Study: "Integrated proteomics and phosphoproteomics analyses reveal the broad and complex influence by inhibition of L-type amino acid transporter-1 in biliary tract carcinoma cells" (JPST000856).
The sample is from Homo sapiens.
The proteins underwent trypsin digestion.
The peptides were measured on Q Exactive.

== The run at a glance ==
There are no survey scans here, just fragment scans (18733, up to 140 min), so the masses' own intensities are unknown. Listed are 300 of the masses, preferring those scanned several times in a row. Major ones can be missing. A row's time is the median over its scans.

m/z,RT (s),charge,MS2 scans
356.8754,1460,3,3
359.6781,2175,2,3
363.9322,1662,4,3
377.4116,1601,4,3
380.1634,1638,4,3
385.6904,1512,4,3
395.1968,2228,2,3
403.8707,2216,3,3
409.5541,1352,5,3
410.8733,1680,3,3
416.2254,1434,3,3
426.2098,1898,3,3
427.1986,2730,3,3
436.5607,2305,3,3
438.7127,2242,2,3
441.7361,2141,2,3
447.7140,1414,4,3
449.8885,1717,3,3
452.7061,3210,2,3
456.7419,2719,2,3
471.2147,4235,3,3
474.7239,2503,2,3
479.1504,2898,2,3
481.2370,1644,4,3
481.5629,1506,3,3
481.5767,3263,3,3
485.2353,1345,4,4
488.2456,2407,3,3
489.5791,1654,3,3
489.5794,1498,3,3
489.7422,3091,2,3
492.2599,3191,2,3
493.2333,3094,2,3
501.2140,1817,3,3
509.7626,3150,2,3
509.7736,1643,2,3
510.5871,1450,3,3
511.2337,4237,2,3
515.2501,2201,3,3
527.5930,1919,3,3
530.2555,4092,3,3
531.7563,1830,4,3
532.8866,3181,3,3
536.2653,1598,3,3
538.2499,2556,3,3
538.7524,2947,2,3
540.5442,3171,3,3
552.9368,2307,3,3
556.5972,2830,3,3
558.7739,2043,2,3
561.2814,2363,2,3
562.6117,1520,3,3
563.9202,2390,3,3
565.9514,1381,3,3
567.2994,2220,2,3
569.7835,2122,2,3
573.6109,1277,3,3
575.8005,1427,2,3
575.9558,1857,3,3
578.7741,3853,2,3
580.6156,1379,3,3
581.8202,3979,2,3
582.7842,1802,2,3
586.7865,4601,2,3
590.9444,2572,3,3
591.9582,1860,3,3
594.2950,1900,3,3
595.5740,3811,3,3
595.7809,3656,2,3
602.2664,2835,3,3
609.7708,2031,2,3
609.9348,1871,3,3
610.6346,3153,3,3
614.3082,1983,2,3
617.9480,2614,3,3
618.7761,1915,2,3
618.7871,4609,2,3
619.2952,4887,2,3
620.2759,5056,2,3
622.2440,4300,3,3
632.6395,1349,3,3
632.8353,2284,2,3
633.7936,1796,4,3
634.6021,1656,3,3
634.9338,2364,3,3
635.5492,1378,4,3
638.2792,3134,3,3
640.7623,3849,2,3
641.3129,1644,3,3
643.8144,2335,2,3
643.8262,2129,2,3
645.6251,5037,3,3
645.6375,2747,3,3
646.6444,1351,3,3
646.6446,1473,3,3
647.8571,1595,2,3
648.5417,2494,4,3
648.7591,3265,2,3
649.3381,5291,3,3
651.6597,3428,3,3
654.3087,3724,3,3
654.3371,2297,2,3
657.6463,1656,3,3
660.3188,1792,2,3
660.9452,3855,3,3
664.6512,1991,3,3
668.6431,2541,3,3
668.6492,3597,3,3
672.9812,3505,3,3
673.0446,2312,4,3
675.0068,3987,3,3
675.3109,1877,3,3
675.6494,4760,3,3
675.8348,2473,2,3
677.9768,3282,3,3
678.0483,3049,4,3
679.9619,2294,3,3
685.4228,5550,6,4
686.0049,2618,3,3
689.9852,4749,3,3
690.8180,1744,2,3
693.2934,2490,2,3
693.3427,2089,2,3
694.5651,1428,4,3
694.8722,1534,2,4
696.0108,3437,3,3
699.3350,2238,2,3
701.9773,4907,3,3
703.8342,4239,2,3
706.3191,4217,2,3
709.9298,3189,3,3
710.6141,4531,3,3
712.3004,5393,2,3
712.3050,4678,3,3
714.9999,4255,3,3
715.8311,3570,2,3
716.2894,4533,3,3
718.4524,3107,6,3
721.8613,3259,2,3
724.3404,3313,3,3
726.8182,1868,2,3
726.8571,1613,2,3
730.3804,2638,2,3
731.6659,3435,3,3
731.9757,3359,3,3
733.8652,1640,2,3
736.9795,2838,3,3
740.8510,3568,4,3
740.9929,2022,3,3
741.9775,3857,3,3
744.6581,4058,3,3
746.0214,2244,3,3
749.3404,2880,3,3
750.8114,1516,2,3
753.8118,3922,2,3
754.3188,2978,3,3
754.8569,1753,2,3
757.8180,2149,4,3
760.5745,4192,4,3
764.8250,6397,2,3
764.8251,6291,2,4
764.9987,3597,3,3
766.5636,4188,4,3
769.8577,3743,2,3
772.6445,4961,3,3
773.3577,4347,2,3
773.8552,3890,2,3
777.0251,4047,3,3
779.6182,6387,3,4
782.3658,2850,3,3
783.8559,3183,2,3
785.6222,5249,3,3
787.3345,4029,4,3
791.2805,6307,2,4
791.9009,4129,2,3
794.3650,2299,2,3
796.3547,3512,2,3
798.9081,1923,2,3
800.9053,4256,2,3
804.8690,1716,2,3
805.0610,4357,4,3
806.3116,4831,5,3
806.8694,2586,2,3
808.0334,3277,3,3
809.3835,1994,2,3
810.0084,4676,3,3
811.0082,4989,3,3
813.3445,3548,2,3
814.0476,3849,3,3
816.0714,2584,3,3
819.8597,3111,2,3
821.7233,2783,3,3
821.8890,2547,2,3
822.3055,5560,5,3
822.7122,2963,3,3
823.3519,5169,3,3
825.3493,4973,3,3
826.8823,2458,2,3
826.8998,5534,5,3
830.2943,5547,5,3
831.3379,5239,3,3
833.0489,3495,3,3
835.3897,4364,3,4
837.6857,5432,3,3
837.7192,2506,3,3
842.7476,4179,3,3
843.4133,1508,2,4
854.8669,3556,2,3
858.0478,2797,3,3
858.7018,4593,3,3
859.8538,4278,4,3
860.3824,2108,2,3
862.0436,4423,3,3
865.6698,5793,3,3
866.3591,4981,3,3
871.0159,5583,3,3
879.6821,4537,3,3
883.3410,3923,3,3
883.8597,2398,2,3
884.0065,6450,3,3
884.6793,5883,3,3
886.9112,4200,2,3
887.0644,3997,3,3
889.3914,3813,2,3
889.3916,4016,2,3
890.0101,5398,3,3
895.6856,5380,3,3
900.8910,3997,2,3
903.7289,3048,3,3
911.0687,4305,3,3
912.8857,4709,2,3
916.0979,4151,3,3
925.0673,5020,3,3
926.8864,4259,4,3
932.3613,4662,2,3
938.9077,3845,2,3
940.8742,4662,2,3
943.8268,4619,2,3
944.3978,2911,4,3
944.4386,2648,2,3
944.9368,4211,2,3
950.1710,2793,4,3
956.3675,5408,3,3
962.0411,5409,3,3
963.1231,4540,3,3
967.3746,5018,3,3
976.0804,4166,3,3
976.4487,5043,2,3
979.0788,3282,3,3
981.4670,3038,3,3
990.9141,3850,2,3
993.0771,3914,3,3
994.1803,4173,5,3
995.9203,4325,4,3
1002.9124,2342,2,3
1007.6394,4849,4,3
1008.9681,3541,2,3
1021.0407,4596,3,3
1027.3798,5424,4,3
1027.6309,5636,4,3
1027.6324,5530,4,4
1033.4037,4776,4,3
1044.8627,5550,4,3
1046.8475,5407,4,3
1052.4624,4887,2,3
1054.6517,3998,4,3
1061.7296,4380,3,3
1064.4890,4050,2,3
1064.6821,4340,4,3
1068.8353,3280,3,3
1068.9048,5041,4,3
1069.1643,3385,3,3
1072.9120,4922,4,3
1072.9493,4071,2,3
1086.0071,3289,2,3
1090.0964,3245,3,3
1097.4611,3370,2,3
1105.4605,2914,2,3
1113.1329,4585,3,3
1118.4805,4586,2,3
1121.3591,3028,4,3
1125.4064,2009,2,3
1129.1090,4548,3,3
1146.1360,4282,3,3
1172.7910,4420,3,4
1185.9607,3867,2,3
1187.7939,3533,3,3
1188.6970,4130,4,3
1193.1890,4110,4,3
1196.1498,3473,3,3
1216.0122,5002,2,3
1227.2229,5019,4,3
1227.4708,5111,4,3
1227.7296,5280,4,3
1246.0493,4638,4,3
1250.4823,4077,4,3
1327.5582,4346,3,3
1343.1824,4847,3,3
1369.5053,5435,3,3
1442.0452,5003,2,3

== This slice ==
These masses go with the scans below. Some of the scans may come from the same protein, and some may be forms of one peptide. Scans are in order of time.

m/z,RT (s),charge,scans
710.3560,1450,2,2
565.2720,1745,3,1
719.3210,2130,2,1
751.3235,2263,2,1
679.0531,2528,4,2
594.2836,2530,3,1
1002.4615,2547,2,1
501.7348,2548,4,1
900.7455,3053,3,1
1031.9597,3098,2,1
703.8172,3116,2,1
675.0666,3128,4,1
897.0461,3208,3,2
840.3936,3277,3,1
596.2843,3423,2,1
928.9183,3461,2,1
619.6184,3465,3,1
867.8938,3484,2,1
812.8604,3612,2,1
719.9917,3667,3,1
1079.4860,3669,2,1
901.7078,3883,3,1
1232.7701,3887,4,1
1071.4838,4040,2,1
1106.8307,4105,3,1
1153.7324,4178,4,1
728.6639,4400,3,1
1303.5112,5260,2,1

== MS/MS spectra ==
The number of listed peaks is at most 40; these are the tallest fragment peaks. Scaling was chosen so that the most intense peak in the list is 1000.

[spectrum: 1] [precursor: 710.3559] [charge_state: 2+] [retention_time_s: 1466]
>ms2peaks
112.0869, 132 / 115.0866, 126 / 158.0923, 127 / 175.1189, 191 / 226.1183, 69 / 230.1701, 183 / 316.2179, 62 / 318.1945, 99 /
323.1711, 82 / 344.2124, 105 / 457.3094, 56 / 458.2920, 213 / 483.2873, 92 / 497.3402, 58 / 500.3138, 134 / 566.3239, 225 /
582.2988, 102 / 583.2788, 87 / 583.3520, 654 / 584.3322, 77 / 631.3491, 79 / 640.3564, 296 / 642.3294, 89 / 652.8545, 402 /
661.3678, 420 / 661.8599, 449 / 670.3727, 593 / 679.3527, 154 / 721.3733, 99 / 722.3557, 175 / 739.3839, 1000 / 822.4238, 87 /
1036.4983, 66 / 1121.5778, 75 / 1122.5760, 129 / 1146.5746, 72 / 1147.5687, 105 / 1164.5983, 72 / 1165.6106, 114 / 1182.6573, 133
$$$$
Candidates:
- [TMT6plex]-GGRT[Phospho]PPQQGGR | near certain, 99%
Source protein: Coiled-coil domain-containing protein 9 (CCDC9, Q9Y3X0)
Fragment annotation: 739.3839 [y7], 583.3520 [b4-98], 661.3678 [p-98^2], 175.1189 [y1], 230.1701 [intact tag], 722.3557 [y7-17], 500.3138 [b3], 112.0869 [immonium R-17], 158.0923 [y1-17], 344.2124 [b2], 483.2873 [b3-17], 642.3294 [y6], 822.4238 [y8-98], 323.1711 [internal-PPQ], 226.1183 [internal-PQ], 316.2179 [a2]

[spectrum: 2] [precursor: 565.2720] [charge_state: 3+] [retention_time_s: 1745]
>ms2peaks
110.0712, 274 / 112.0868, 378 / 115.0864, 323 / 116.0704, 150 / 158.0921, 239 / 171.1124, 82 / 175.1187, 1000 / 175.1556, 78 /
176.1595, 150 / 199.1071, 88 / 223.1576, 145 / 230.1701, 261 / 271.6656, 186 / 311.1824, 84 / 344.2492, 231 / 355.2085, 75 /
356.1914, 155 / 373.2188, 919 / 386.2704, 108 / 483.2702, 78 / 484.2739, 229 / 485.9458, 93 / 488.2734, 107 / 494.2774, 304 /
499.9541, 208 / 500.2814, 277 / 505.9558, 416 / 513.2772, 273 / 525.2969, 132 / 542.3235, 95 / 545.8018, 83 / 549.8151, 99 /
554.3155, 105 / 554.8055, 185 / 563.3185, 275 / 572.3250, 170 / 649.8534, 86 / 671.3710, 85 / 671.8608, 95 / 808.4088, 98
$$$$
Candidates:
- [TMT6plex]-RSS[Phospho]LSSRGT[Phospho]PTR | toss-up, 50%
- [TMT6plex]-RS[Phospho]SLSSRGT[Phospho]PTR | long shot, 25%
Source protein: Nuclear pore complex protein Nup133 (NUP133, Q8WUM0), if the peptide is right
Fragment annotation for the first candidate: 175.1187 [y1], 373.2188 [y3], 112.0868 [immonium R-17], 513.2772 [y5-98], 230.1701 [intact tag], 158.0921 [y1-17], 271.6656 [b3-98^2], 356.1914 [y3-17], 386.2704 [b1], 542.3235 [b3-98], 355.2085 [y3-18]

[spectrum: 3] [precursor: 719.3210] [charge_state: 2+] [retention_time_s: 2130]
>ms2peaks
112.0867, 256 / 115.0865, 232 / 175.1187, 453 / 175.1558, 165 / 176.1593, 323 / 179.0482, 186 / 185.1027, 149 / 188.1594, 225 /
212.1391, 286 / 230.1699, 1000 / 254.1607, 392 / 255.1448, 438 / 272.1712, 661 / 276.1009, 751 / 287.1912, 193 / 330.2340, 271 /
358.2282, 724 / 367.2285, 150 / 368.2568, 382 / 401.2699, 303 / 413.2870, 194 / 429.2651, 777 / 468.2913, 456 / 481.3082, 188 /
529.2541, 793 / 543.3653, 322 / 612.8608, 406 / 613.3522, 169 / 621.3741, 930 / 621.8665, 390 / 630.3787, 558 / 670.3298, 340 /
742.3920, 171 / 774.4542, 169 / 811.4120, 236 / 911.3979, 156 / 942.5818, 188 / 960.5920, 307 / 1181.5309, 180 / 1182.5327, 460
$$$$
Candidates:
- [TMT6plex]-GAAPSES[Phospho]PRPC[Carbamidomethyl] | near certain, 99%
Source protein: Bcl-2-like protein 12 (BCL2L12, Q9HB09)
Fragment annotation: 230.1699 [intact tag], 529.2541 [y4], 429.2651 [b3], 276.1009 [y2], 358.2282 [b2], 670.3298 [p-98^2], 401.2699 [a3], 330.2340 [a2], 112.0867 [immonium R-17], 811.4120 [b7-98], 287.1912 [b1], 179.0482 [y1], 742.3920 [b6], 613.3522 [b5], 911.3979 [y8-98]

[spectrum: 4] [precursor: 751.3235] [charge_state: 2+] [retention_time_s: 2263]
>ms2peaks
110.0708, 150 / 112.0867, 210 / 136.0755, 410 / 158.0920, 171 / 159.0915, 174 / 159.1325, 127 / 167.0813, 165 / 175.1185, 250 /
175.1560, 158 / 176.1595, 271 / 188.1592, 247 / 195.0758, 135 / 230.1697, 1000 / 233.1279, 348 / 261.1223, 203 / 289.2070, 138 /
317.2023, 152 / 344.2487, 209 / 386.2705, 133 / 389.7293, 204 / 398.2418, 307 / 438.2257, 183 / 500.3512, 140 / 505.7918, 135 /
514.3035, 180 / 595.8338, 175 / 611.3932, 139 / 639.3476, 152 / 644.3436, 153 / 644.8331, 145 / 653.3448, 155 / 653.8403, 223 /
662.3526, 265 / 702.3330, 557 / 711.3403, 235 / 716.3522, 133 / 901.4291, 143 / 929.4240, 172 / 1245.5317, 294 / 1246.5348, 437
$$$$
Candidates:
- [TMT6plex]-SGGGGGGGGSS[Phospho]WGGR | toss-up, 50%
- [TMT6plex]-SGGGGGGGGS[Phospho]SWGGR | toss-up, 40%
Source protein: Heterogeneous nuclear ribonucleoprotein A0 (HNRNPA0, Q13151)
Fragment annotation for the first candidate: 230.1697 [intact tag], 702.3330 [p-98^2], 175.1185 [y1], 112.0867 [immonium R-17], 159.0915 [immonium W], 929.4240 [b11-98], 158.0920 [y1-17], 317.2023 [b1], 289.2070 [a1], 716.3522 [b8]

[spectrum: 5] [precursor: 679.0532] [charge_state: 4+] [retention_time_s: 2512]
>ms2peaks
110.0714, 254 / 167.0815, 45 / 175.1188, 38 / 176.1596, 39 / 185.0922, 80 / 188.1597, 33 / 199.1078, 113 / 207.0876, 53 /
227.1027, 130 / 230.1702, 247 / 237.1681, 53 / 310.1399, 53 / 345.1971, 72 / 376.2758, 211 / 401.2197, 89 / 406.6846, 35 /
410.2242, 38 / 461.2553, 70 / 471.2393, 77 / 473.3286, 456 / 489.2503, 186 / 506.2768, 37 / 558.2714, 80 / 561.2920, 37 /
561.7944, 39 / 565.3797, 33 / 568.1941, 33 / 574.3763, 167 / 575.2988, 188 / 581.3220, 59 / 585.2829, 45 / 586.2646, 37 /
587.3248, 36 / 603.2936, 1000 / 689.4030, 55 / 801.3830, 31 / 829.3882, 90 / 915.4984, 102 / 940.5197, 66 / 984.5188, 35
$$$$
Candidates: none found

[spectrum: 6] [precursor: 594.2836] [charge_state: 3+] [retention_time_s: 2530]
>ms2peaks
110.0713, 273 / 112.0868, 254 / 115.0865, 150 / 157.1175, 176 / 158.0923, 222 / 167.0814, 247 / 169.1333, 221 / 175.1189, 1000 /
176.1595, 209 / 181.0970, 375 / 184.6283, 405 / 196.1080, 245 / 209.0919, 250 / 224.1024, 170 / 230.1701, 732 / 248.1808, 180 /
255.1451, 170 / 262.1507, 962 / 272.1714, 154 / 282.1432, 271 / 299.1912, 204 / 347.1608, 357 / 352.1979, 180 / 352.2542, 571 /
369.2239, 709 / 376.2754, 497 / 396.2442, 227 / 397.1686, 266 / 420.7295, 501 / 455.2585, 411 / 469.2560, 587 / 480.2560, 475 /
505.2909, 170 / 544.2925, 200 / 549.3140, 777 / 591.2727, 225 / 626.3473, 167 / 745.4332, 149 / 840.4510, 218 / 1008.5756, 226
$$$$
Candidates:
- [TMT6plex]-RGEAAGS[Phospho]PVPT[Phospho]PPR | very likely, 90%
Source protein: Bcl-2-like protein 12 (BCL2L12, Q9HB09)
Fragment annotation: 175.1189 [y1], 549.3140 [y5-98], 230.1701 [intact tag], 369.2239 [y3], 469.2560 [b8-98^2], 420.7295 [b7-98^2], 112.0868 [immonium R-17], 158.0923 [y1-17], 840.4510 [b7-98], 352.1979 [y3-17], 255.1451 [y2-17], 626.3473 [b4-17], 272.1714 [y2], 745.4332 [y7-98]

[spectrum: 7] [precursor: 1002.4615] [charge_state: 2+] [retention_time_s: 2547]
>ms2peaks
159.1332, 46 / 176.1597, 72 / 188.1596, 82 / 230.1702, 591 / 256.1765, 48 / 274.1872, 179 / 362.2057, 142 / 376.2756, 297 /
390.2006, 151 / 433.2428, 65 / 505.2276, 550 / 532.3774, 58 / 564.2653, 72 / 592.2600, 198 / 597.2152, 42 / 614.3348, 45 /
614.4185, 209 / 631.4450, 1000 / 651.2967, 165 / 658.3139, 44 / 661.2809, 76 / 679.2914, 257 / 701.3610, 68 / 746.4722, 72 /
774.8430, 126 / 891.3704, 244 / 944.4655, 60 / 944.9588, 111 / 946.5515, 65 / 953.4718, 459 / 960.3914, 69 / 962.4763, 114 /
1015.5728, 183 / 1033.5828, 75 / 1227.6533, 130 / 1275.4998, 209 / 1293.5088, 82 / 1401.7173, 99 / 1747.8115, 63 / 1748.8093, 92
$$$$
Candidates:
- [TMT6plex]-C[Carbamidomethyl]DSSPDS[Phospho]AEDVRK[TMT6plex] | near certain, 99%
Source protein: Alpha-2-HS-glycoprotein (AHSG, P12763, Bos taurus), a common contaminant
Fragment annotation: 631.4450 [y3], 230.1702 [intact tag], 505.2276 [b2], 953.4718 [p-98^2], 376.2756 [y1], 679.2914 [b4], 891.3704 [b6], 614.4185 [y3-17], 1275.4998 [b10-98], 592.2600 [b3], 1015.5728 [y7-98], 651.2967 [a4], 390.2006 [b1], 362.2057 [a1], 1227.6533 [y9-98], 1401.7173 [y11-98], 661.2809 [b4-18], 564.2653 [a3], 746.4722 [y4], 960.3914 [b7-98], 701.3610 [y11-98^2], 946.5515 [y6], 532.3774 [y2], 256.1765 [internal-VR], 614.3348 [y9-98^2]

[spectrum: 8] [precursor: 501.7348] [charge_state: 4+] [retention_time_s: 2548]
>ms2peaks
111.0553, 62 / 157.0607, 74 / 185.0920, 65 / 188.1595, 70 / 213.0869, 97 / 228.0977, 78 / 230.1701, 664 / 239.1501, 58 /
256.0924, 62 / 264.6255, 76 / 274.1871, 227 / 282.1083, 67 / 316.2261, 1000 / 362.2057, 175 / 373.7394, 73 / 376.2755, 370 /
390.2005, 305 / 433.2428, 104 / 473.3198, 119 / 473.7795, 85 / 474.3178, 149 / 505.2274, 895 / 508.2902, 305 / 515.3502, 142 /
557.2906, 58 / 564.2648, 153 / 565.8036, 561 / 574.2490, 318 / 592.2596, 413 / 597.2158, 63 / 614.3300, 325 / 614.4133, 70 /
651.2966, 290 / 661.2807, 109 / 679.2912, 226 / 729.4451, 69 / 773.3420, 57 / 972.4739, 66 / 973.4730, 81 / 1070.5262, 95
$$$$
Same neutral mass as scan 7, in a different charge state and at about the same time. The peaks in common include that scan's b1, b2, b3, b4 and y1.
Candidates:
- [TMT6plex]-C[Carbamidomethyl]DSSPDS[Phospho]AEDVRK[TMT6plex] | near certain, 99%
Source protein: Alpha-2-HS-glycoprotein (AHSG, P12763, Bos taurus), a common contaminant
Fragment annotation: 316.2261 [y3^2], 505.2274 [b2], 230.1701 [intact tag], 565.8036 [y8-98^2], 592.2596 [b3], 376.2755 [y1], 614.3300 [y9-98^2], 574.2490 [b3-18], 508.2902 [y7-98^2], 390.2005 [b1], 651.2966 [a4], 679.2912 [b4], 362.2057 [a1], 564.2648 [a3], 515.3502 [y2-17], 661.2807 [b4-18], 213.0869 [internal-PD], 473.7795 [y6^2], 373.7394 [y4^2], 614.4133 [y3-17], 729.4451 [y4-17], 185.0920 [internal-SP]

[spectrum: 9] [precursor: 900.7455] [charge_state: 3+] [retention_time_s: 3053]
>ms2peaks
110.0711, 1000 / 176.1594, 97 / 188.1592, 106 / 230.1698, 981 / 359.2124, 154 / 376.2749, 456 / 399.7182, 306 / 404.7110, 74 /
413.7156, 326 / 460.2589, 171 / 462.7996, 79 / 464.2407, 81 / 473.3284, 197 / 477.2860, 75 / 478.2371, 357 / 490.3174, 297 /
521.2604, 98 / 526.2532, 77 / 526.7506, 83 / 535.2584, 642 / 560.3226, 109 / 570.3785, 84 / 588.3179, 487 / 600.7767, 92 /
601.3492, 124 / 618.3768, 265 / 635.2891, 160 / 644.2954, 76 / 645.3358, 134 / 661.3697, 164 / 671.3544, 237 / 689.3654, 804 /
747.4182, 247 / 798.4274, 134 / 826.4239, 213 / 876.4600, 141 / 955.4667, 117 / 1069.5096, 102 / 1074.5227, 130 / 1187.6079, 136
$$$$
Candidates:
- [TMT6plex]-ETQTHENMSQLS[Phospho]EEEQNK[TMT6plex] | near certain, 98%
Source protein: Kanadaptin (SLC4A1AP, Q9BWU0)
Fragment annotation: 110.0711 [immonium H], 230.1698 [intact tag], 689.3654 [b4], 535.2584 [b7^2], 588.3179 [b3], 376.2749 [y1], 478.2371 [b6^2], 413.7156 [b5^2], 490.3174 [y2], 618.3768 [y3], 747.4182 [y4], 671.3544 [b4-18], 826.4239 [b5], 460.2589 [b2], 661.3697 [a4], 635.2891 [b9-18^2], 359.2124 [b1], 876.4600 [y5], 1187.6079 [y8-98], 798.4274 [a5], 1074.5227 [y7-98], 601.3492 [y3-17], 955.4667 [b6], 560.3226 [a3], 1069.5096 [b7], 600.7767 [b8^2], 526.7506 [b7-18^2+i], 526.2532 [b7-18^2], 644.2954 [b9^2], 404.7110 [b5-18^2]

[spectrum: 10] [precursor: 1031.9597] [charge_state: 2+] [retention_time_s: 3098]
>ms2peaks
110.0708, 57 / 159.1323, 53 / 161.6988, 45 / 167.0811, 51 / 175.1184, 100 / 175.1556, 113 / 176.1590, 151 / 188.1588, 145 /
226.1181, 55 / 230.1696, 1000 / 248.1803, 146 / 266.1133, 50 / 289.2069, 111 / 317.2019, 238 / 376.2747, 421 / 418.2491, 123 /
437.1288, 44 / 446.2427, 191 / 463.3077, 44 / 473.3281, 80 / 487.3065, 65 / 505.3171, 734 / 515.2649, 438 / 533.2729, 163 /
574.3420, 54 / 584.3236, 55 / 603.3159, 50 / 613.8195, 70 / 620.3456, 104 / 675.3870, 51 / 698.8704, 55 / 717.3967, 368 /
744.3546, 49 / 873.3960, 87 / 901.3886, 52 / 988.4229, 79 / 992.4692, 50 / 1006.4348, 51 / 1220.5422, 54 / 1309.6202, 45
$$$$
Candidates:
- [TMT6plex]-SESPC[Carbamidomethyl]ESPY[Phospho]PN[Deamidated]EK[TMT6plex] | likely, 80%
Source protein: THO complex subunit 2 (THOC2, Q8NI27), if the peptide is right
Fragment annotation: 230.1696 [intact tag], 505.3171 [y2], 515.2649 [b3-18], 376.2747 [y1], 717.3967 [y4], 317.2019 [b1], 446.2427 [b2], 533.2729 [b3], 418.2491 [a2], 289.2069 [a1], 620.3456 [y3], 988.4229 [b7-18], 487.3065 [y2-18], 901.3886 [b6-18], 1006.4348 [b7], 603.3159 [y3-17]

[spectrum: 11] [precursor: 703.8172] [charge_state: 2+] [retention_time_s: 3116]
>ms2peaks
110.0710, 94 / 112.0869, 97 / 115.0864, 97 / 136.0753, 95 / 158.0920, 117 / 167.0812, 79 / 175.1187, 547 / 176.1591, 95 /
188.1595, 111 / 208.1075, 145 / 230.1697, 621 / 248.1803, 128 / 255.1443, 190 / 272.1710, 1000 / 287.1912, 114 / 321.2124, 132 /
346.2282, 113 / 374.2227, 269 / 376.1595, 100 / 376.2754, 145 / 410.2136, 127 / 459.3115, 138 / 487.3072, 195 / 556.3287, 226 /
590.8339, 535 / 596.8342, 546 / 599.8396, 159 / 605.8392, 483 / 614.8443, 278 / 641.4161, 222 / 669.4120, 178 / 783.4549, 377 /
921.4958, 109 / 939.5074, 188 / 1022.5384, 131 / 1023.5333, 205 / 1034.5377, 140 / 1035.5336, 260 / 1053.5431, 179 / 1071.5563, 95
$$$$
Candidates:
- [TMT6plex]-GSIS[Phospho]LNSS[Phospho]PR | very likely, 95%
Source protein: Mitogen-activated protein kinase kinase kinase 20 (MAP3K20, Q9NYL2)
Fragment annotation: 272.1710 [y2], 230.1697 [intact tag], 175.1187 [y1], 783.4549 [b6-98], 374.2227 [b2], 556.3287 [b4-98], 487.3072 [b3], 255.1443 [y2-17], 669.4120 [b5-98], 459.3115 [a3], 158.0920 [y1-17], 287.1912 [b1], 346.2282 [a2], 112.0869 [immonium R-17]

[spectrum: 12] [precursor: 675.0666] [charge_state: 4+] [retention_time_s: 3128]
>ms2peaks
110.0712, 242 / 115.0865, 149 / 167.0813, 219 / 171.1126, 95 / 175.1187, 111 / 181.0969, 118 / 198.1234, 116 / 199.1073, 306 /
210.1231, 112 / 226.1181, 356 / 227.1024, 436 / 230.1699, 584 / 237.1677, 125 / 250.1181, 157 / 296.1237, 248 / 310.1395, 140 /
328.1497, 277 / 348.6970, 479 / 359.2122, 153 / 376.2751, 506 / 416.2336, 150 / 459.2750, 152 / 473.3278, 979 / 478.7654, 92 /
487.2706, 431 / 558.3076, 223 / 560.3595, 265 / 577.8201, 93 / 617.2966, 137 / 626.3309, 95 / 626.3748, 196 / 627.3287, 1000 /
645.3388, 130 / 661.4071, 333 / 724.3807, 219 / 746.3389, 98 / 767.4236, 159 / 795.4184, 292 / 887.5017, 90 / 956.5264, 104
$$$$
Candidates:
- [TMT6plex]-EGAASPAPET[Phospho]PQPTS[Phospho]PETSPK[TMT6plex] | likely, 70%
- [TMT6plex]-EGAAS[Phospho]PAPETPQPTS[Phospho]PETSPK[TMT6plex] | long shot, 20%
Source protein: Coiled-coil domain-containing protein 9 (CCDC9, Q9Y3X0)
Fragment annotation for the first candidate: 627.3287 [b5-18], 473.3278 [y2], 230.1699 [intact tag], 376.2751 [y1], 227.1024 [internal-PE], 487.2706 [b3], 226.1181 [internal-PQ], 661.4071 [y4], 199.1073 [internal-PT], 795.4184 [b7-18], 328.1497 [internal-PET], 560.3595 [y3], 558.3076 [b4], 724.3807 [b6-18], 359.2122 [b1], 459.2750 [a3], 416.2336 [b2], 310.1395 [internal-PET-18], 645.3388 [b5], 237.1677 [y2^2], 181.0969 [internal-PT-18], 198.1234 [internal-PQ-28], 956.5264 [y7-98], 171.1126 [internal-PT-28], 577.8201 [y9-98^2], 478.7654 [y7-98^2], 887.5017 [y6]

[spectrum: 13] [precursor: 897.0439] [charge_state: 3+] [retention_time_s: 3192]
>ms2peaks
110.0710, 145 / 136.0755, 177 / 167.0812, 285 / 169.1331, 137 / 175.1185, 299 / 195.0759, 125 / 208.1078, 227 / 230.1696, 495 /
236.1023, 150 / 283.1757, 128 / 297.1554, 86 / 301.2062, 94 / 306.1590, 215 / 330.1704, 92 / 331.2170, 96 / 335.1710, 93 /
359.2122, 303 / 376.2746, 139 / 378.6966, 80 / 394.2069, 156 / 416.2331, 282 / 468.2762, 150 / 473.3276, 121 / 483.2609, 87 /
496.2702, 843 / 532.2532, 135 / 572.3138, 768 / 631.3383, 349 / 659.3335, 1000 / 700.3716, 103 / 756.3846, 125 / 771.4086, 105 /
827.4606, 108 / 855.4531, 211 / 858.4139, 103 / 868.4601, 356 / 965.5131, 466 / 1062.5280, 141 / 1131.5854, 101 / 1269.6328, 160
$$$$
Candidates:
- [TMT6plex]-EHYPVSS[Phospho]PSS[Phospho]PS[Phospho]PPAQPGGVSR | toss-up, 50%
- [TMT6plex]-EHYPVS[Phospho]S[Phospho]PSSPS[Phospho]PPAQPGGVSR | long shot, 10%
- [TMT6plex]-EHYPVSS[Phospho]PS[Phospho]SPS[Phospho]PPAQPGGVSR | long shot, 10%
- [TMT6plex]-EHYPVS[Phospho]SPSS[Phospho]PS[Phospho]PPAQPGGVSR | long shot, 10%
Source protein: Ankyrin repeat domain-containing protein 17 (ANKRD17, O75179), if the peptide is right
Fragment annotation for the first candidate: 659.3335 [b3], 496.2702 [b2], 572.3138 [y6], 230.1696 [intact tag], 965.5131 [y10], 868.4601 [y9], 631.3383 [a3], 359.2122 [b1], 175.1185 [y1], 855.4531 [b5], 136.0755 [immonium Y], 394.2069 [internal-PPAQ], 468.2762 [a2], 110.0710 [immonium H], 756.3846 [b4], 827.4606 [a5], 771.4086 [y8], 700.3716 [y7], 1131.5854 [y12-98], 331.2170 [a1], 330.1704 [b3^2], 483.2609 [y10^2], 297.1554 [internal-PAQ], 378.6966 [b4^2]

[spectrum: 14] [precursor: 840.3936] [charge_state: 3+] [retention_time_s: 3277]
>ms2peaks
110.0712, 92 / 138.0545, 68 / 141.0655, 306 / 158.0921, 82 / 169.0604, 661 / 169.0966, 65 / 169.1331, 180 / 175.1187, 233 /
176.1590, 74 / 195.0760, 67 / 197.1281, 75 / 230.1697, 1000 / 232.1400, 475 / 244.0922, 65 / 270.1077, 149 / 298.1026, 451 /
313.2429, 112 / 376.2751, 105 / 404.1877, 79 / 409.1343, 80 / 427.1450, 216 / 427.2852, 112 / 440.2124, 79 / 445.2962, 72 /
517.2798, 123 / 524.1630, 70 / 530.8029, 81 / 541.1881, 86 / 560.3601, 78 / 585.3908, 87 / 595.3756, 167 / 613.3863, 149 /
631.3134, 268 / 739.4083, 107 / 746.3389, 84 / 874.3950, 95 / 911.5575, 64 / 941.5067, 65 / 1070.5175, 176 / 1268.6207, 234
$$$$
Candidates:
- [Acetyl]-S[Phospho]GEENPASK[TMT6plex]PTPVQDVQGDGR | near certain, 99%
Source protein: Platelet-activating factor acetylhydrolase IB subunit alpha1 (PAFAH1B3, Q15102)
Fragment annotation: 230.1697 [intact tag], 169.0604 [b2-98], 232.1400 [y2], 298.1026 [b3-98], 631.3134 [y6], 1268.6207 [y12], 175.1187 [y1], 427.1450 [b4-98], 169.1331 [internal-PV-28], 1070.5175 [y10], 613.3863 [internal-PASK[TMT6plex]], 427.2852 [internal-SK[TMT6plex]-18], 874.3950 [y8], 541.1881 [b5-98], 746.3389 [y7], 158.0921 [y1-17], 440.2124 [internal-PVQD], 404.1877 [y4], 197.1281 [internal-PV], 445.2962 [internal-SK[TMT6plex]], 169.0966 [internal-PA], 244.0922 [internal-EN]

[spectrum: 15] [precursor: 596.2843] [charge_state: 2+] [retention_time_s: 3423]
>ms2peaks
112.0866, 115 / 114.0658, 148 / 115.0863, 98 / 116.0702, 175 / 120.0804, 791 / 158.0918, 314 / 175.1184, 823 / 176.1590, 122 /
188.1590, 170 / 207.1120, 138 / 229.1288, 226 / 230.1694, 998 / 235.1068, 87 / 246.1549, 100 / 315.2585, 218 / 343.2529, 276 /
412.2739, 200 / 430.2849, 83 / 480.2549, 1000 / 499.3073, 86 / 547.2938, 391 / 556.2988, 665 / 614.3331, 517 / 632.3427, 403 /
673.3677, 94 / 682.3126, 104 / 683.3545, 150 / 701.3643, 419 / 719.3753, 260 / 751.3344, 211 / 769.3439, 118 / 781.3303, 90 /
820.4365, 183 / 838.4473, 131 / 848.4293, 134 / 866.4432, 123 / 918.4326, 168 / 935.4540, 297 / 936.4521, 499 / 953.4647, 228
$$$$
Candidates:
- [TMT6plex]-LS[Phospho]SDSFAR | likely, 75%
- [TMT6plex]-LSS[Phospho]DSFAR | long shot, 20%
Source protein: Bcl-2-like protein 12 (BCL2L12, Q9HB09)
Fragment annotation for the first candidate: 480.2549 [y4], 230.1694 [intact tag], 175.1184 [y1], 120.0804 [immonium F], 614.3331 [b4-98], 701.3643 [b5-98], 547.2938 [p-98^2], 158.0918 [y1-17], 343.2529 [b1], 229.1288 [y2-17], 315.2585 [a1], 751.3344 [y7-98], 412.2739 [b2-98], 207.1120 [internal-SF-28], 848.4293 [b6-98], 112.0866 [immonium R-17], 682.3126 [y6], 246.1549 [y2], 781.3303 [b5-18], 235.1068 [internal-SF], 499.3073 [b3-98]

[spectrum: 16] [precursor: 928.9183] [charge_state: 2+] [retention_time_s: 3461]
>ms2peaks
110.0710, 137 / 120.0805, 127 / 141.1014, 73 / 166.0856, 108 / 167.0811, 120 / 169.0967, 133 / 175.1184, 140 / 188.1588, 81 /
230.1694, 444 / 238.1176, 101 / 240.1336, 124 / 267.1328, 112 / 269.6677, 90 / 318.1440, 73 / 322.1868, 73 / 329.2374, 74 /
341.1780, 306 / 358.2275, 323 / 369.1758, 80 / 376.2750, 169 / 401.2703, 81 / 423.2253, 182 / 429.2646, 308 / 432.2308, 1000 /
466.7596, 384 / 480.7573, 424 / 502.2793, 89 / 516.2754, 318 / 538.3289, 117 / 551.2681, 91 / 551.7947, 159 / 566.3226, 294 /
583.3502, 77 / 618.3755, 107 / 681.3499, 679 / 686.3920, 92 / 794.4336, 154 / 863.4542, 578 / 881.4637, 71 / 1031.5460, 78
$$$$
Candidates:
- [TMT6plex]-QAHDLS[Phospho]PAAESSSTF | near certain, 99%
Source protein: Supervillin (SVIL, O95425)
Fragment annotation: 681.3499 [b4], 863.4542 [b6-98], 230.1694 [intact tag], 480.7573 [b7-98^2], 358.2275 [b1], 516.2754 [b8-98^2], 429.2646 [b2], 566.3226 [b3], 551.7947 [b9-98^2], 794.4336 [b5], 110.0710 [immonium H], 169.0967 [internal-PA], 120.0805 [immonium F], 240.1336 [internal-PAA], 538.3289 [a3], 267.1328 [y2], 166.0856 [y1], 401.2703 [a2], 369.1758 [internal-PAAE], 1031.5460 [b8-98], 141.1014 [internal-PA-28]

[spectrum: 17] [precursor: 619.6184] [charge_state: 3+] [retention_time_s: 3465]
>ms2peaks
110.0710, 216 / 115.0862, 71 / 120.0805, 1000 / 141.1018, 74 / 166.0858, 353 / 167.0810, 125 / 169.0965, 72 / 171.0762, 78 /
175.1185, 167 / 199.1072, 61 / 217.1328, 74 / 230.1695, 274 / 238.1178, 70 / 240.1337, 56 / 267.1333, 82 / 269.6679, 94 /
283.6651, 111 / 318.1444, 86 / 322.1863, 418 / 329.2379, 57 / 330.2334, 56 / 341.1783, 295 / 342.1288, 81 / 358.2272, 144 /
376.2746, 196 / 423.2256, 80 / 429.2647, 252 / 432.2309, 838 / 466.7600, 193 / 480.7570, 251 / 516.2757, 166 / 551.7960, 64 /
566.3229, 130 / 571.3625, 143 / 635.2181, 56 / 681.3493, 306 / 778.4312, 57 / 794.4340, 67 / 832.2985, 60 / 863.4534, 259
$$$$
The same neutral mass as scan 16, at another charge and at about the same time. The peaks in common include that scan's b1, b2, b3, b4, b5, y1 and y2.
Candidates:
- [TMT6plex]-QAHDLS[Phospho]PAAESSSTF | near certain, 99%
Source protein: Supervillin (SVIL, O95425)
Fragment annotation: 120.0805 [immonium F], 432.2309 [b6-98^2], 166.0858 [y1], 681.3493 [b4], 341.1783 [b4^2], 230.1695 [intact tag], 863.4534 [b6-98], 429.2647 [b2], 480.7570 [b7-98^2], 110.0710 [immonium H], 516.2757 [b8-98^2], 358.2272 [b1], 566.3229 [b3], 283.6651 [b3^2], 267.1333 [y2], 141.1018 [internal-PA-28], 169.0965 [internal-PA], 794.4340 [b5], 551.7960 [b9-98^2], 240.1337 [internal-PAA], 330.2334 [a1]

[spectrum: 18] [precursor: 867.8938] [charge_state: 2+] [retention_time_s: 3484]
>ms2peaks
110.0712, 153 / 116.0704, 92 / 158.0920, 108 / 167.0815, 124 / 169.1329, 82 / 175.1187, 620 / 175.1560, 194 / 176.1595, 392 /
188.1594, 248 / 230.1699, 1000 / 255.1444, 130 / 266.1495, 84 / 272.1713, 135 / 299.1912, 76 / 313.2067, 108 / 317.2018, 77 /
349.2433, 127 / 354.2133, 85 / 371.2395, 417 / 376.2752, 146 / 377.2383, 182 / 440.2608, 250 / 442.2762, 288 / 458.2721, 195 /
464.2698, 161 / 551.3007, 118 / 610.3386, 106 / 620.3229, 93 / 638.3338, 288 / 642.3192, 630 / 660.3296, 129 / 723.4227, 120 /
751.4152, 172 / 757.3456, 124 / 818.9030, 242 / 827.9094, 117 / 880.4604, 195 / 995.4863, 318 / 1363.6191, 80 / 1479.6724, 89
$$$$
Candidates:
- [TMT6plex]-FSSSIEN[Deamidated]S[Phospho]DSPVR | very likely, 90%
Source protein: Supervillin (SVIL, O95425)
Fragment annotation: 230.1699 [intact tag], 642.3192 [y6-98], 175.1187 [y1], 371.2395 [y3], 995.4863 [b7], 638.3338 [b4], 440.2608 [y4-18], 818.9030 [p-98^2], 880.4604 [b6], 458.2721 [y4], 377.2383 [b1], 751.4152 [b5], 464.2698 [b2], 349.2433 [a1], 757.3456 [y7-98], 723.4227 [a5], 551.3007 [b3], 158.0920 [y1-17], 610.3386 [a4], 620.3229 [b4-18], 354.2133 [y3-17], 1363.6191 [b11-98]

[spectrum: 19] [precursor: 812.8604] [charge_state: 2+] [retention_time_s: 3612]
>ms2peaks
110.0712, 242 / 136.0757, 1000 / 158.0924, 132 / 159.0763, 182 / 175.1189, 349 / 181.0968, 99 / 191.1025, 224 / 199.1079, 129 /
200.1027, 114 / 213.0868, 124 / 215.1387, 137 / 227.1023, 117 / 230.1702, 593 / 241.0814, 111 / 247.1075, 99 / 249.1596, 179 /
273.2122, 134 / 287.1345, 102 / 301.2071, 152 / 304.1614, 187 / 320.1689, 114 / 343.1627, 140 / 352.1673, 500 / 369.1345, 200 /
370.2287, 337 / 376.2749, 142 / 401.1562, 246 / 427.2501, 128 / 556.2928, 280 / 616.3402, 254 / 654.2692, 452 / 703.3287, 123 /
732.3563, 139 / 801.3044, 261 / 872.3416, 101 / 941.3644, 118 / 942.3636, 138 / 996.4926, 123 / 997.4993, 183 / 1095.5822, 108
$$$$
Candidates:
- [TMT6plex]-AS[Phospho]GEM[Oxidation]ASAQYITA | near certain, 99%
Source protein: Ubiquitin carboxyl-terminal hydrolase 14 (USP14, P54578)
Fragment annotation: 136.0757 [immonium Y], 230.1702 [intact tag], 654.2692 [b4], 370.2287 [b2-98], 556.2928 [b4-98], 801.3044 [b5], 191.1025 [y2], 301.2071 [b1], 942.3636 [b7-18+i], 273.2122 [a1], 427.2501 [b3-98], 703.3287 [b5-98], 941.3644 [b7-18], 287.1345 [internal-SAQ], 872.3416 [b6]

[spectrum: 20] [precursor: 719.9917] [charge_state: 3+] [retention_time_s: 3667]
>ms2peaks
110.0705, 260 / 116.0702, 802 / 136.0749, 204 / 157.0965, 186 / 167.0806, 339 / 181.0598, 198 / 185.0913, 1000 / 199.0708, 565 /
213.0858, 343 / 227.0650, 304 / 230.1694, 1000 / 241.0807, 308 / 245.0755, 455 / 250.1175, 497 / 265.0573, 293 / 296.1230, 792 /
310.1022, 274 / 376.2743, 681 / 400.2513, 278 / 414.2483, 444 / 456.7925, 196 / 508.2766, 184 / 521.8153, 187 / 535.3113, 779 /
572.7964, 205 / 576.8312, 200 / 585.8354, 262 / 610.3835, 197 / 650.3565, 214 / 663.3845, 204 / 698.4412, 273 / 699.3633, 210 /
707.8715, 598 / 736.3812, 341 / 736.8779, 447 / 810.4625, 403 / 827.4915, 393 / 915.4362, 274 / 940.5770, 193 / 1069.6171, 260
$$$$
Candidates:
- [TMT6plex]-RQLAELETEDGM[Oxidation]QES[Phospho]P | near certain, 99%
Source protein: Myotubularin-related protein 9 (MTMR9, Q96QG7)
Fragment annotation: 185.0913 [y2-98], 230.1694 [intact tag], 116.0702 [y1], 535.3113 [b7^2], 707.8715 [b10^2], 245.0755 [internal-ED], 736.8779 [b11^2+i], 414.2483 [b5^2], 810.4625 [b5-17], 827.4915 [b5], 736.3812 [b11^2], 227.0650 [internal-ED-18], 265.0573 [y2-18], 585.8354 [b8^2], 1069.6171 [b7], 650.3565 [b9^2], 699.3633 [b10-17^2], 576.8312 [b8-18^2], 610.3835 [b3-17], 940.5770 [b6]

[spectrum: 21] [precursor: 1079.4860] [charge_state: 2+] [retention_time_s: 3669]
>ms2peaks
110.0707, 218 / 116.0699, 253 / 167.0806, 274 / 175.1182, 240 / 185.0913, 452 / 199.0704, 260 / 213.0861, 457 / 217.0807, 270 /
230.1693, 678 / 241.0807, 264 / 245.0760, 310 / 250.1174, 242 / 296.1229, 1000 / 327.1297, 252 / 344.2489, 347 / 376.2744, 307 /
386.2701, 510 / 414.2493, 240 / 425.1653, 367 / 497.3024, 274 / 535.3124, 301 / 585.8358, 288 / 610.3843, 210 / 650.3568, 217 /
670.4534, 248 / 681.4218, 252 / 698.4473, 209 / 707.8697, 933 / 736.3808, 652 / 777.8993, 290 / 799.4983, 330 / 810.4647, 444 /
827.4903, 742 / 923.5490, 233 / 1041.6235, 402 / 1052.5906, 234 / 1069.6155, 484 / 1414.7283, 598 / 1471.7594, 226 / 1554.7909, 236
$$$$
The same neutral mass as scan 20, at another charge and at about the same time. The peaks in common include that scan's b5, b7, b8^2, b9^2, b10^2, b11^2 and y1.
Candidates:
- [TMT6plex]-RQLAELETEDGM[Oxidation]QES[Phospho]P | near certain, 99%
Source protein: Myotubularin-related protein 9 (MTMR9, Q96QG7)
Fragment annotation: 707.8697 [b10^2], 827.4903 [b5], 230.1693 [intact tag], 736.3808 [b11^2], 1414.7283 [b10], 386.2701 [b1], 1069.6155 [b7], 185.0913 [y2-98], 810.4647 [b5-17], 1041.6235 [a7], 799.4983 [a5], 245.0760 [internal-ED], 585.8358 [b8^2], 497.3024 [b2-17], 217.0807 [internal-ED-28], 116.0699 [y1], 681.4218 [b4-17], 670.4534 [a4], 1554.7909 [b12-64], 1052.5906 [b7-17], 923.5490 [b6-17], 1471.7594 [b11], 650.3568 [b9^2], 610.3843 [b3-17], 698.4473 [b4]

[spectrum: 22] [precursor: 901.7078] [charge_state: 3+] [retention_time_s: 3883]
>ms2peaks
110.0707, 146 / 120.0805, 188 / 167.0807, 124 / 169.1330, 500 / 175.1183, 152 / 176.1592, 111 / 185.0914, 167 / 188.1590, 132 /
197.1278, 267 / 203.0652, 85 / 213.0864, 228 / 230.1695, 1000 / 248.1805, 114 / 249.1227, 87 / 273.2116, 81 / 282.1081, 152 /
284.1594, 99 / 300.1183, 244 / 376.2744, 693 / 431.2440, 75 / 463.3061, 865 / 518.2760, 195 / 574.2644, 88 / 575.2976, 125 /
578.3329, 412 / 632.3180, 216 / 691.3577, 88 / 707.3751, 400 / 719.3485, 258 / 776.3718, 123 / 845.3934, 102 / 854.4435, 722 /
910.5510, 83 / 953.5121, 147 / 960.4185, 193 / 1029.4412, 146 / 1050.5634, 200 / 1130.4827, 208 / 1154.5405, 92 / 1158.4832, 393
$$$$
Candidates:
- [TMT6plex]-GSGSGGSGS[Phospho]DSEPDS[Phospho]PVFEDSK[TMT6plex] | toss-up, 60%
- [TMT6plex]-GSGSGGSGSDS[Phospho]EPDS[Phospho]PVFEDSK[TMT6plex] | long shot, 25%
- [TMT6plex]-GSGSGGSGS[Phospho]DS[Phospho]EPDSPVFEDSK[TMT6plex] | long shot, 15%
Source protein: Sterol regulatory element-binding protein 1 (SREBF1, P36956)
Fragment annotation for the first candidate: 230.1695 [intact tag], 463.3061 [y2], 854.4435 [y5], 376.2744 [y1], 169.1330 [internal-PV-28], 578.3329 [y3], 707.3751 [y4], 197.1278 [internal-PV], 719.3485 [b7], 213.0864 [internal-PD], 632.3180 [b6], 1050.5634 [y7], 518.2760 [b4], 960.4185 [b10-98], 120.0805 [immonium F], 185.0914 [internal-PD-28], 953.5121 [y6], 575.2976 [b5], 776.3718 [b8], 845.3934 [b9-98], 691.3577 [a7], 203.0652 [internal-DS], 431.2440 [b3]

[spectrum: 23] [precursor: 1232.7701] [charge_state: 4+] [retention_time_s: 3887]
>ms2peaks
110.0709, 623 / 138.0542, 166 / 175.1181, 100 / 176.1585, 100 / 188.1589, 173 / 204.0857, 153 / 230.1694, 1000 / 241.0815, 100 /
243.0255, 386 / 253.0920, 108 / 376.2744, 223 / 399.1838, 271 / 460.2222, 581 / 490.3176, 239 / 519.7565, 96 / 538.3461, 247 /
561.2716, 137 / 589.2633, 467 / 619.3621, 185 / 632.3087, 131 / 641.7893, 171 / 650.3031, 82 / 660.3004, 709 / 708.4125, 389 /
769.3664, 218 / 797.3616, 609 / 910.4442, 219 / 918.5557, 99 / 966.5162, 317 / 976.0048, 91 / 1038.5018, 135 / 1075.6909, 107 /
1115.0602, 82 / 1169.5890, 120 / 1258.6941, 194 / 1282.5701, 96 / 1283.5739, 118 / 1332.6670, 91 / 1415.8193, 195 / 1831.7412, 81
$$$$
Candidates:
- [TMT6plex]-DDEAHLQEDQGEEEC[Carbamidomethyl]FHDC[Carbamidomethyl]S[Phospho]AS[Phospho]FEEEPGADK[TMT6plex]VENK[TMT6plex] | very likely, 90%
Source protein: Tetratricopeptide repeat protein 1 (TTC1, Q99614)
Fragment annotation: 230.1694 [intact tag], 660.3004 [b4], 110.0709 [immonium H], 797.3616 [b5], 460.2222 [b2], 589.2633 [b3], 708.4125 [y9^2], 399.1838 [b5^2], 538.3461 [y5^2], 490.3176 [y2], 376.2744 [y1], 910.4442 [b6], 769.3664 [a5], 1415.8193 [y9], 619.3621 [y3], 641.7893 [b9^2], 561.2716 [a3], 1038.5018 [b7], 632.3087 [a4], 1283.5739 [b9+i], 253.0920 [internal-HD], 1075.6909 [y5], 519.7565 [b7^2], 1282.5701 [b9]

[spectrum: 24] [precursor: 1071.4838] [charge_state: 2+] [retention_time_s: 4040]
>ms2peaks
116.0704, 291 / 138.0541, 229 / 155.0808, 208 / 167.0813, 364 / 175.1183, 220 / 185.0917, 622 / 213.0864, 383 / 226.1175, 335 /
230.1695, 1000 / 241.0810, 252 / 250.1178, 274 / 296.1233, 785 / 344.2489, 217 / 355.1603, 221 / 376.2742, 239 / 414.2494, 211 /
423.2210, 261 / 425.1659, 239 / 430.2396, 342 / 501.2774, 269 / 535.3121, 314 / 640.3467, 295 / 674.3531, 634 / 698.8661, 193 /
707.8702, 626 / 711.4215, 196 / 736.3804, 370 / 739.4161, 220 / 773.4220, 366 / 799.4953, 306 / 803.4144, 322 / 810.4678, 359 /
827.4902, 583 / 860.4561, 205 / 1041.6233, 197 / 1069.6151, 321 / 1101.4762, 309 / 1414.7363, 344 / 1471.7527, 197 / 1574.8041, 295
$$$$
Relative to scan 20, the neutral mass is about 16.00 Da lighter. The peaks in common include scan 20's b5, b7, b10^2, b11^2 and y1.
Candidates:
- [TMT6plex]-RQLAELETEDGMQES[Phospho]P | very likely, 90%
Source protein: Myotubularin-related protein 9 (MTMR9, Q96QG7)
Fragment annotation: 230.1695 [intact tag], 707.8702 [b10^2], 185.0917 [y2-98], 827.4902 [b5], 736.3804 [b11^2], 810.4678 [b5-17], 1414.7363 [b10], 1069.6151 [b7], 799.4953 [a5], 116.0704 [y1], 1471.7527 [b11], 1041.6233 [a7], 698.8661 [b10-18^2]

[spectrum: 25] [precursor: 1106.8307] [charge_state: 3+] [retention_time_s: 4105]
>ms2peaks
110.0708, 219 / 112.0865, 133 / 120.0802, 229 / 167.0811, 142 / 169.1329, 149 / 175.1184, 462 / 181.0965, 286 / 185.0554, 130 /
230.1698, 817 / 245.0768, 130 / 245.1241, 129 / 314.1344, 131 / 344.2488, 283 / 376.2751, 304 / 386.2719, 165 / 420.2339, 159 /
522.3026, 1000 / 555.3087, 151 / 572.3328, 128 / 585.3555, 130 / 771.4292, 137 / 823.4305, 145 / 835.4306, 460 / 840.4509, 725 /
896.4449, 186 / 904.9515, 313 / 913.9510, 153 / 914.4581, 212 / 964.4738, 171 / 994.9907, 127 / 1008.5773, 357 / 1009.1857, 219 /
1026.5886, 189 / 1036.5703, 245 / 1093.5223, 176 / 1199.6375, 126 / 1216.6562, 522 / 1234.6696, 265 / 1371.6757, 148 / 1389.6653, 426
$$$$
Candidates:
- [TMT6plex]-RGEAAGS[Phospho]PVPT[Phospho]PPRS[Phospho]PAQEEPTDFLSR | very likely, 85%
Source protein: Bcl-2-like protein 12 (BCL2L12, Q9HB09)
Fragment annotation: 522.3026 [y4], 230.1698 [intact tag], 840.4509 [b7-98], 175.1184 [y1], 835.4306 [y7], 1389.6653 [y12], 904.9515 [y16-98^2], 1036.5703 [b9-98], 120.0802 [immonium F], 1093.5223 [y9], 964.4738 [y8], 386.2719 [b1], 555.3087 [b3-17], 771.4292 [b6], 112.0865 [immonium R-17], 314.1344 [internal-PTD], 245.1241 [y2-17], 572.3328 [b3]

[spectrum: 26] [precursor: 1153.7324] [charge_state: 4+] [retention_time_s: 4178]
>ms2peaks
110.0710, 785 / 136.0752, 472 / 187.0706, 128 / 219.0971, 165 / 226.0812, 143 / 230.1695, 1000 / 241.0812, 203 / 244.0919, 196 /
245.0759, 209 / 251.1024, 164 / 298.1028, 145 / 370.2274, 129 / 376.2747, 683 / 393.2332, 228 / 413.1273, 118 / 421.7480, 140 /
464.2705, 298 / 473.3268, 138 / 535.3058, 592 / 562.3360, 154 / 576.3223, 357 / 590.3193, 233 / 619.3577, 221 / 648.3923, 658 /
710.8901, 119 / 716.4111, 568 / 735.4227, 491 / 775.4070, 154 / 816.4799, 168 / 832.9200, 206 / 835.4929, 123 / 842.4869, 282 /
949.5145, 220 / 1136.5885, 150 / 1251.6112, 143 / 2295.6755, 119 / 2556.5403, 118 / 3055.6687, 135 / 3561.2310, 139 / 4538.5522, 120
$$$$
Candidates:
- [TMT6plex]-LLRDDEAHLQEDQGEEEC[Carbamidomethyl]FHDC[Carbamidomethyl]S[Phospho]AS[Phospho]FEEEPGADK[TMT6plex] at M+1 | very likely, 85%
Source protein: Tetratricopeptide repeat protein 1 (TTC1, Q99614)
Fragment annotation: 230.1695 [intact tag], 110.0710 [immonium H], 376.2747 [y1], 716.4111 [y5], 842.4869 [b5], 590.3193 [b8^2], 619.3577 [y4], 832.9200 [b12^2], 244.0919 [internal-GAD], 775.4070 [b11^2], 562.3360 [y3], 421.7480 [b5^2], 710.8901 [b10^2]

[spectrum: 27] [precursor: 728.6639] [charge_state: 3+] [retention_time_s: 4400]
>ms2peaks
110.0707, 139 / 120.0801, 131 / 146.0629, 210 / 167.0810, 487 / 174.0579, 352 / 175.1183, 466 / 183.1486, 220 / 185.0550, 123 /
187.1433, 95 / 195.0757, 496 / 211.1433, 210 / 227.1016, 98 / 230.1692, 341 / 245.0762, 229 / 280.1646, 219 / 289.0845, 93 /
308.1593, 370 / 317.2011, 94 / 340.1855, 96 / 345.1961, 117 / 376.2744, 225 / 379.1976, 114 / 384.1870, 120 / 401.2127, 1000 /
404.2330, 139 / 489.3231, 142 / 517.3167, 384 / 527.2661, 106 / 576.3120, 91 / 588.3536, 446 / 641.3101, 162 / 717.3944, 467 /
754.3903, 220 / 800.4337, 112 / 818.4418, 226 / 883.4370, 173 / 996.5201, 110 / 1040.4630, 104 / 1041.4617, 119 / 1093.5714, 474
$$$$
Candidates:
- [Acetyl]-MDEPS[Phospho]PLAQPLELNQHSR | near certain, 99%
Source protein: Acetyl-CoA carboxylase 1 (ACACA, Q13085)
Fragment annotation: 1093.5714 [y9], 175.1183 [y1], 174.0579 [b1], 754.3903 [y6], 146.0629 [a1], 883.4370 [y7], 641.3101 [y5], 110.0707 [immonium H], 996.5201 [y8], 527.2661 [y4], 340.1855 [internal-PLE], 289.0845 [b2]

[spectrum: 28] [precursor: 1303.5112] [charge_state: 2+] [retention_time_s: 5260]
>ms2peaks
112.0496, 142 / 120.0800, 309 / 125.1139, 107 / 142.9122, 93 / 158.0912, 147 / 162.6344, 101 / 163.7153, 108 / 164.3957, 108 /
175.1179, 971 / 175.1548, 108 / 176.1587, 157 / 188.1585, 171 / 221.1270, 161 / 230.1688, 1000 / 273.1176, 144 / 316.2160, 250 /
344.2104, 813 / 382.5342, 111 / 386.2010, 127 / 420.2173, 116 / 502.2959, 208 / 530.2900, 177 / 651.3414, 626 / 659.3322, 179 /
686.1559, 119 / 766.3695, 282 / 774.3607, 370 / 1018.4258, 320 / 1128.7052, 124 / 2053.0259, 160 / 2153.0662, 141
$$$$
Candidates:
- [TMT6plex]-NWEDEDFYDS[Phospho]DDDTFLDR | toss-up, 50%
- [TMT6plex]-NWEDEDFY[Phospho]DSDDDTFLDR | toss-up, 40%
Source protein: Kanadaptin (SLC4A1AP, Q9BWU0)
Fragment annotation for the first candidate: 230.1688 [intact tag], 175.1179 [y1], 344.2104 [b1], 651.3414 [y5], 774.3607 [b4], 1018.4258 [b6], 120.0800 [immonium F], 766.3695 [y6], 316.2160 [a1], 502.2959 [a2], 659.3322 [b3], 530.2900 [b2], 158.0912 [y1-17], 273.1176 [y2-17], 386.2010 [y3-17]

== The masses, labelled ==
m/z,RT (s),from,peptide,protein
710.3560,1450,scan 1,[TMT6plex]-GGRT[Phospho]PPQQGGR,CCDC9
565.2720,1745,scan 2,[TMT6plex]-RSS[Phospho]LSSRGT[Phospho]PTR (uncertain),"NUP133, if the peptide is right"
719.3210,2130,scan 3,[TMT6plex]-GAAPSES[Phospho]PRPC[Carbamidomethyl],BCL2L12
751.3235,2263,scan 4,[TMT6plex]-SGGGGGGGGSS[Phospho]WGGR (site uncertain),HNRNPA0
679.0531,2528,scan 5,unlabelled,-
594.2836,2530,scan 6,[TMT6plex]-RGEAAGS[Phospho]PVPT[Phospho]PPR,BCL2L12
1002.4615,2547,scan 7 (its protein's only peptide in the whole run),[TMT6plex]-C[Carbamidomethyl]DSSPDS[Phospho]AEDVRK[TMT6plex],"AHSG of Bos taurus, a contaminant (rests on one peptide)"
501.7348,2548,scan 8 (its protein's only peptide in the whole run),[TMT6plex]-C[Carbamidomethyl]DSSPDS[Phospho]AEDVRK[TMT6plex],"AHSG of Bos taurus, a contaminant (rests on one peptide)"
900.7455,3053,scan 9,[TMT6plex]-ETQTHENMSQLS[Phospho]EEEQNK[TMT6plex],SLC4A1AP
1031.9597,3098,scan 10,[TMT6plex]-SESPC[Carbamidomethyl]ESPY[Phospho]PN[Deamidated]EK[TMT6plex] (uncertain),"THOC2, if the peptide is right"
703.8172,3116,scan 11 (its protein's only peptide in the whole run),[TMT6plex]-GSIS[Phospho]LNSS[Phospho]PR,MAP3K20 (rests on one peptide)
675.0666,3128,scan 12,[TMT6plex]-EGAASPAPET[Phospho]PQPTS[Phospho]PETSPK[TMT6plex] (site uncertain),CCDC9
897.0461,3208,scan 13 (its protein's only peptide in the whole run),[TMT6plex]-EHYPVSS[Phospho]PSS[Phospho]PS[Phospho]PPAQPGGVSR (only a guess),"ANKRD17, if the peptide is right (rests on one peptide)"
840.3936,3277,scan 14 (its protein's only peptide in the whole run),[Acetyl]-S[Phospho]GEENPASK[TMT6plex]PTPVQDVQGDGR,PAFAH1B3 (rests on one peptide)
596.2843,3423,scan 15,[TMT6plex]-LS[Phospho]SDSFAR (site uncertain),BCL2L12
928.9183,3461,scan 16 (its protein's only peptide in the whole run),[TMT6plex]-QAHDLS[Phospho]PAAESSSTF,SVIL (rests on one peptide)
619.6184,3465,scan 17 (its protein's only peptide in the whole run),[TMT6plex]-QAHDLS[Phospho]PAAESSSTF,SVIL (rests on one peptide)
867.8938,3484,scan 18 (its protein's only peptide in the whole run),[TMT6plex]-FSSSIEN[Deamidated]S[Phospho]DSPVR,SVIL (rests on one peptide)
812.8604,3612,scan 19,[TMT6plex]-AS[Phospho]GEM[Oxidation]ASAQYITA,USP14
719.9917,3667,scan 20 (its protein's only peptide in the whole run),[TMT6plex]-RQLAELETEDGM[Oxidation]QES[Phospho]P,MTMR9 (rests on one peptide)
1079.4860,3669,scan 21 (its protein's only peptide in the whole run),[TMT6plex]-RQLAELETEDGM[Oxidation]QES[Phospho]P,MTMR9 (rests on one peptide)
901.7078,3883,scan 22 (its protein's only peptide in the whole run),[TMT6plex]-GSGSGGSGS[Phospho]DSEPDS[Phospho]PVFEDSK[TMT6plex] (site uncertain),SREBF1 (rests on one peptide)
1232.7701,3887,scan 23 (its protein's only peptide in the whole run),[TMT6plex]-DDEAHLQEDQGEEEC[Carbamidomethyl]FHDC[Carbamidomethyl]S[Phospho]AS[Phospho]FEEEPGADK[TMT6plex]VENK[TMT6plex],TTC1 (rests on one peptide)
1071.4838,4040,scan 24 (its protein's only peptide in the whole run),[TMT6plex]-RQLAELETEDGMQES[Phospho]P,MTMR9 (rests on one peptide)
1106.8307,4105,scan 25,[TMT6plex]-RGEAAGS[Phospho]PVPT[Phospho]PPRS[Phospho]PAQEEPTDFLSR,BCL2L12
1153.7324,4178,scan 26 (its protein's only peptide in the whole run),[TMT6plex]-LLRDDEAHLQEDQGEEEC[Carbamidomethyl]FHDC[Carbamidomethyl]S[Phospho]AS[Phospho]FEEEPGADK[TMT6plex] at M+1,TTC1 (rests on one peptide)
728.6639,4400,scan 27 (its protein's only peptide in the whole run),[Acetyl]-MDEPS[Phospho]PLAQPLELNQHSR,ACACA (rests on one peptide)
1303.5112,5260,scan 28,[TMT6plex]-NWEDEDFYDS[Phospho]DDDTFLDR (site uncertain),SLC4A1AP

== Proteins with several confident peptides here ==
- Scans 1 and 12: 2 peptides of Coiled-coil domain-containing protein 9 (CCDC9, Q9Y3X0). These scans cover residues 92-102 and 372-392 of its 531 residues.
- Scans 3, 6, 15 and 25: 4 peptides of Bcl-2-like protein 12 (BCL2L12, Q9HB09). These scans cover residues 23-49, 61-71 and 157-164 of its 250 residues.
- Scans 9 and 28: 2 peptides of Kanadaptin (SLC4A1AP, Q9BWU0). These scans cover residues 403-420 and 647-664 of its 742 residues.
- Scans 16, 17 and 18: 2 peptides of Supervillin (SVIL, O95425). These scans cover residues 216-230 and 911-923 of its 2214 residues.
- Scans 23 and 26: 2 peptides of Tetratricopeptide repeat protein 1 (TTC1, Q99614). These scans cover residues 45-82 of its 292 residues.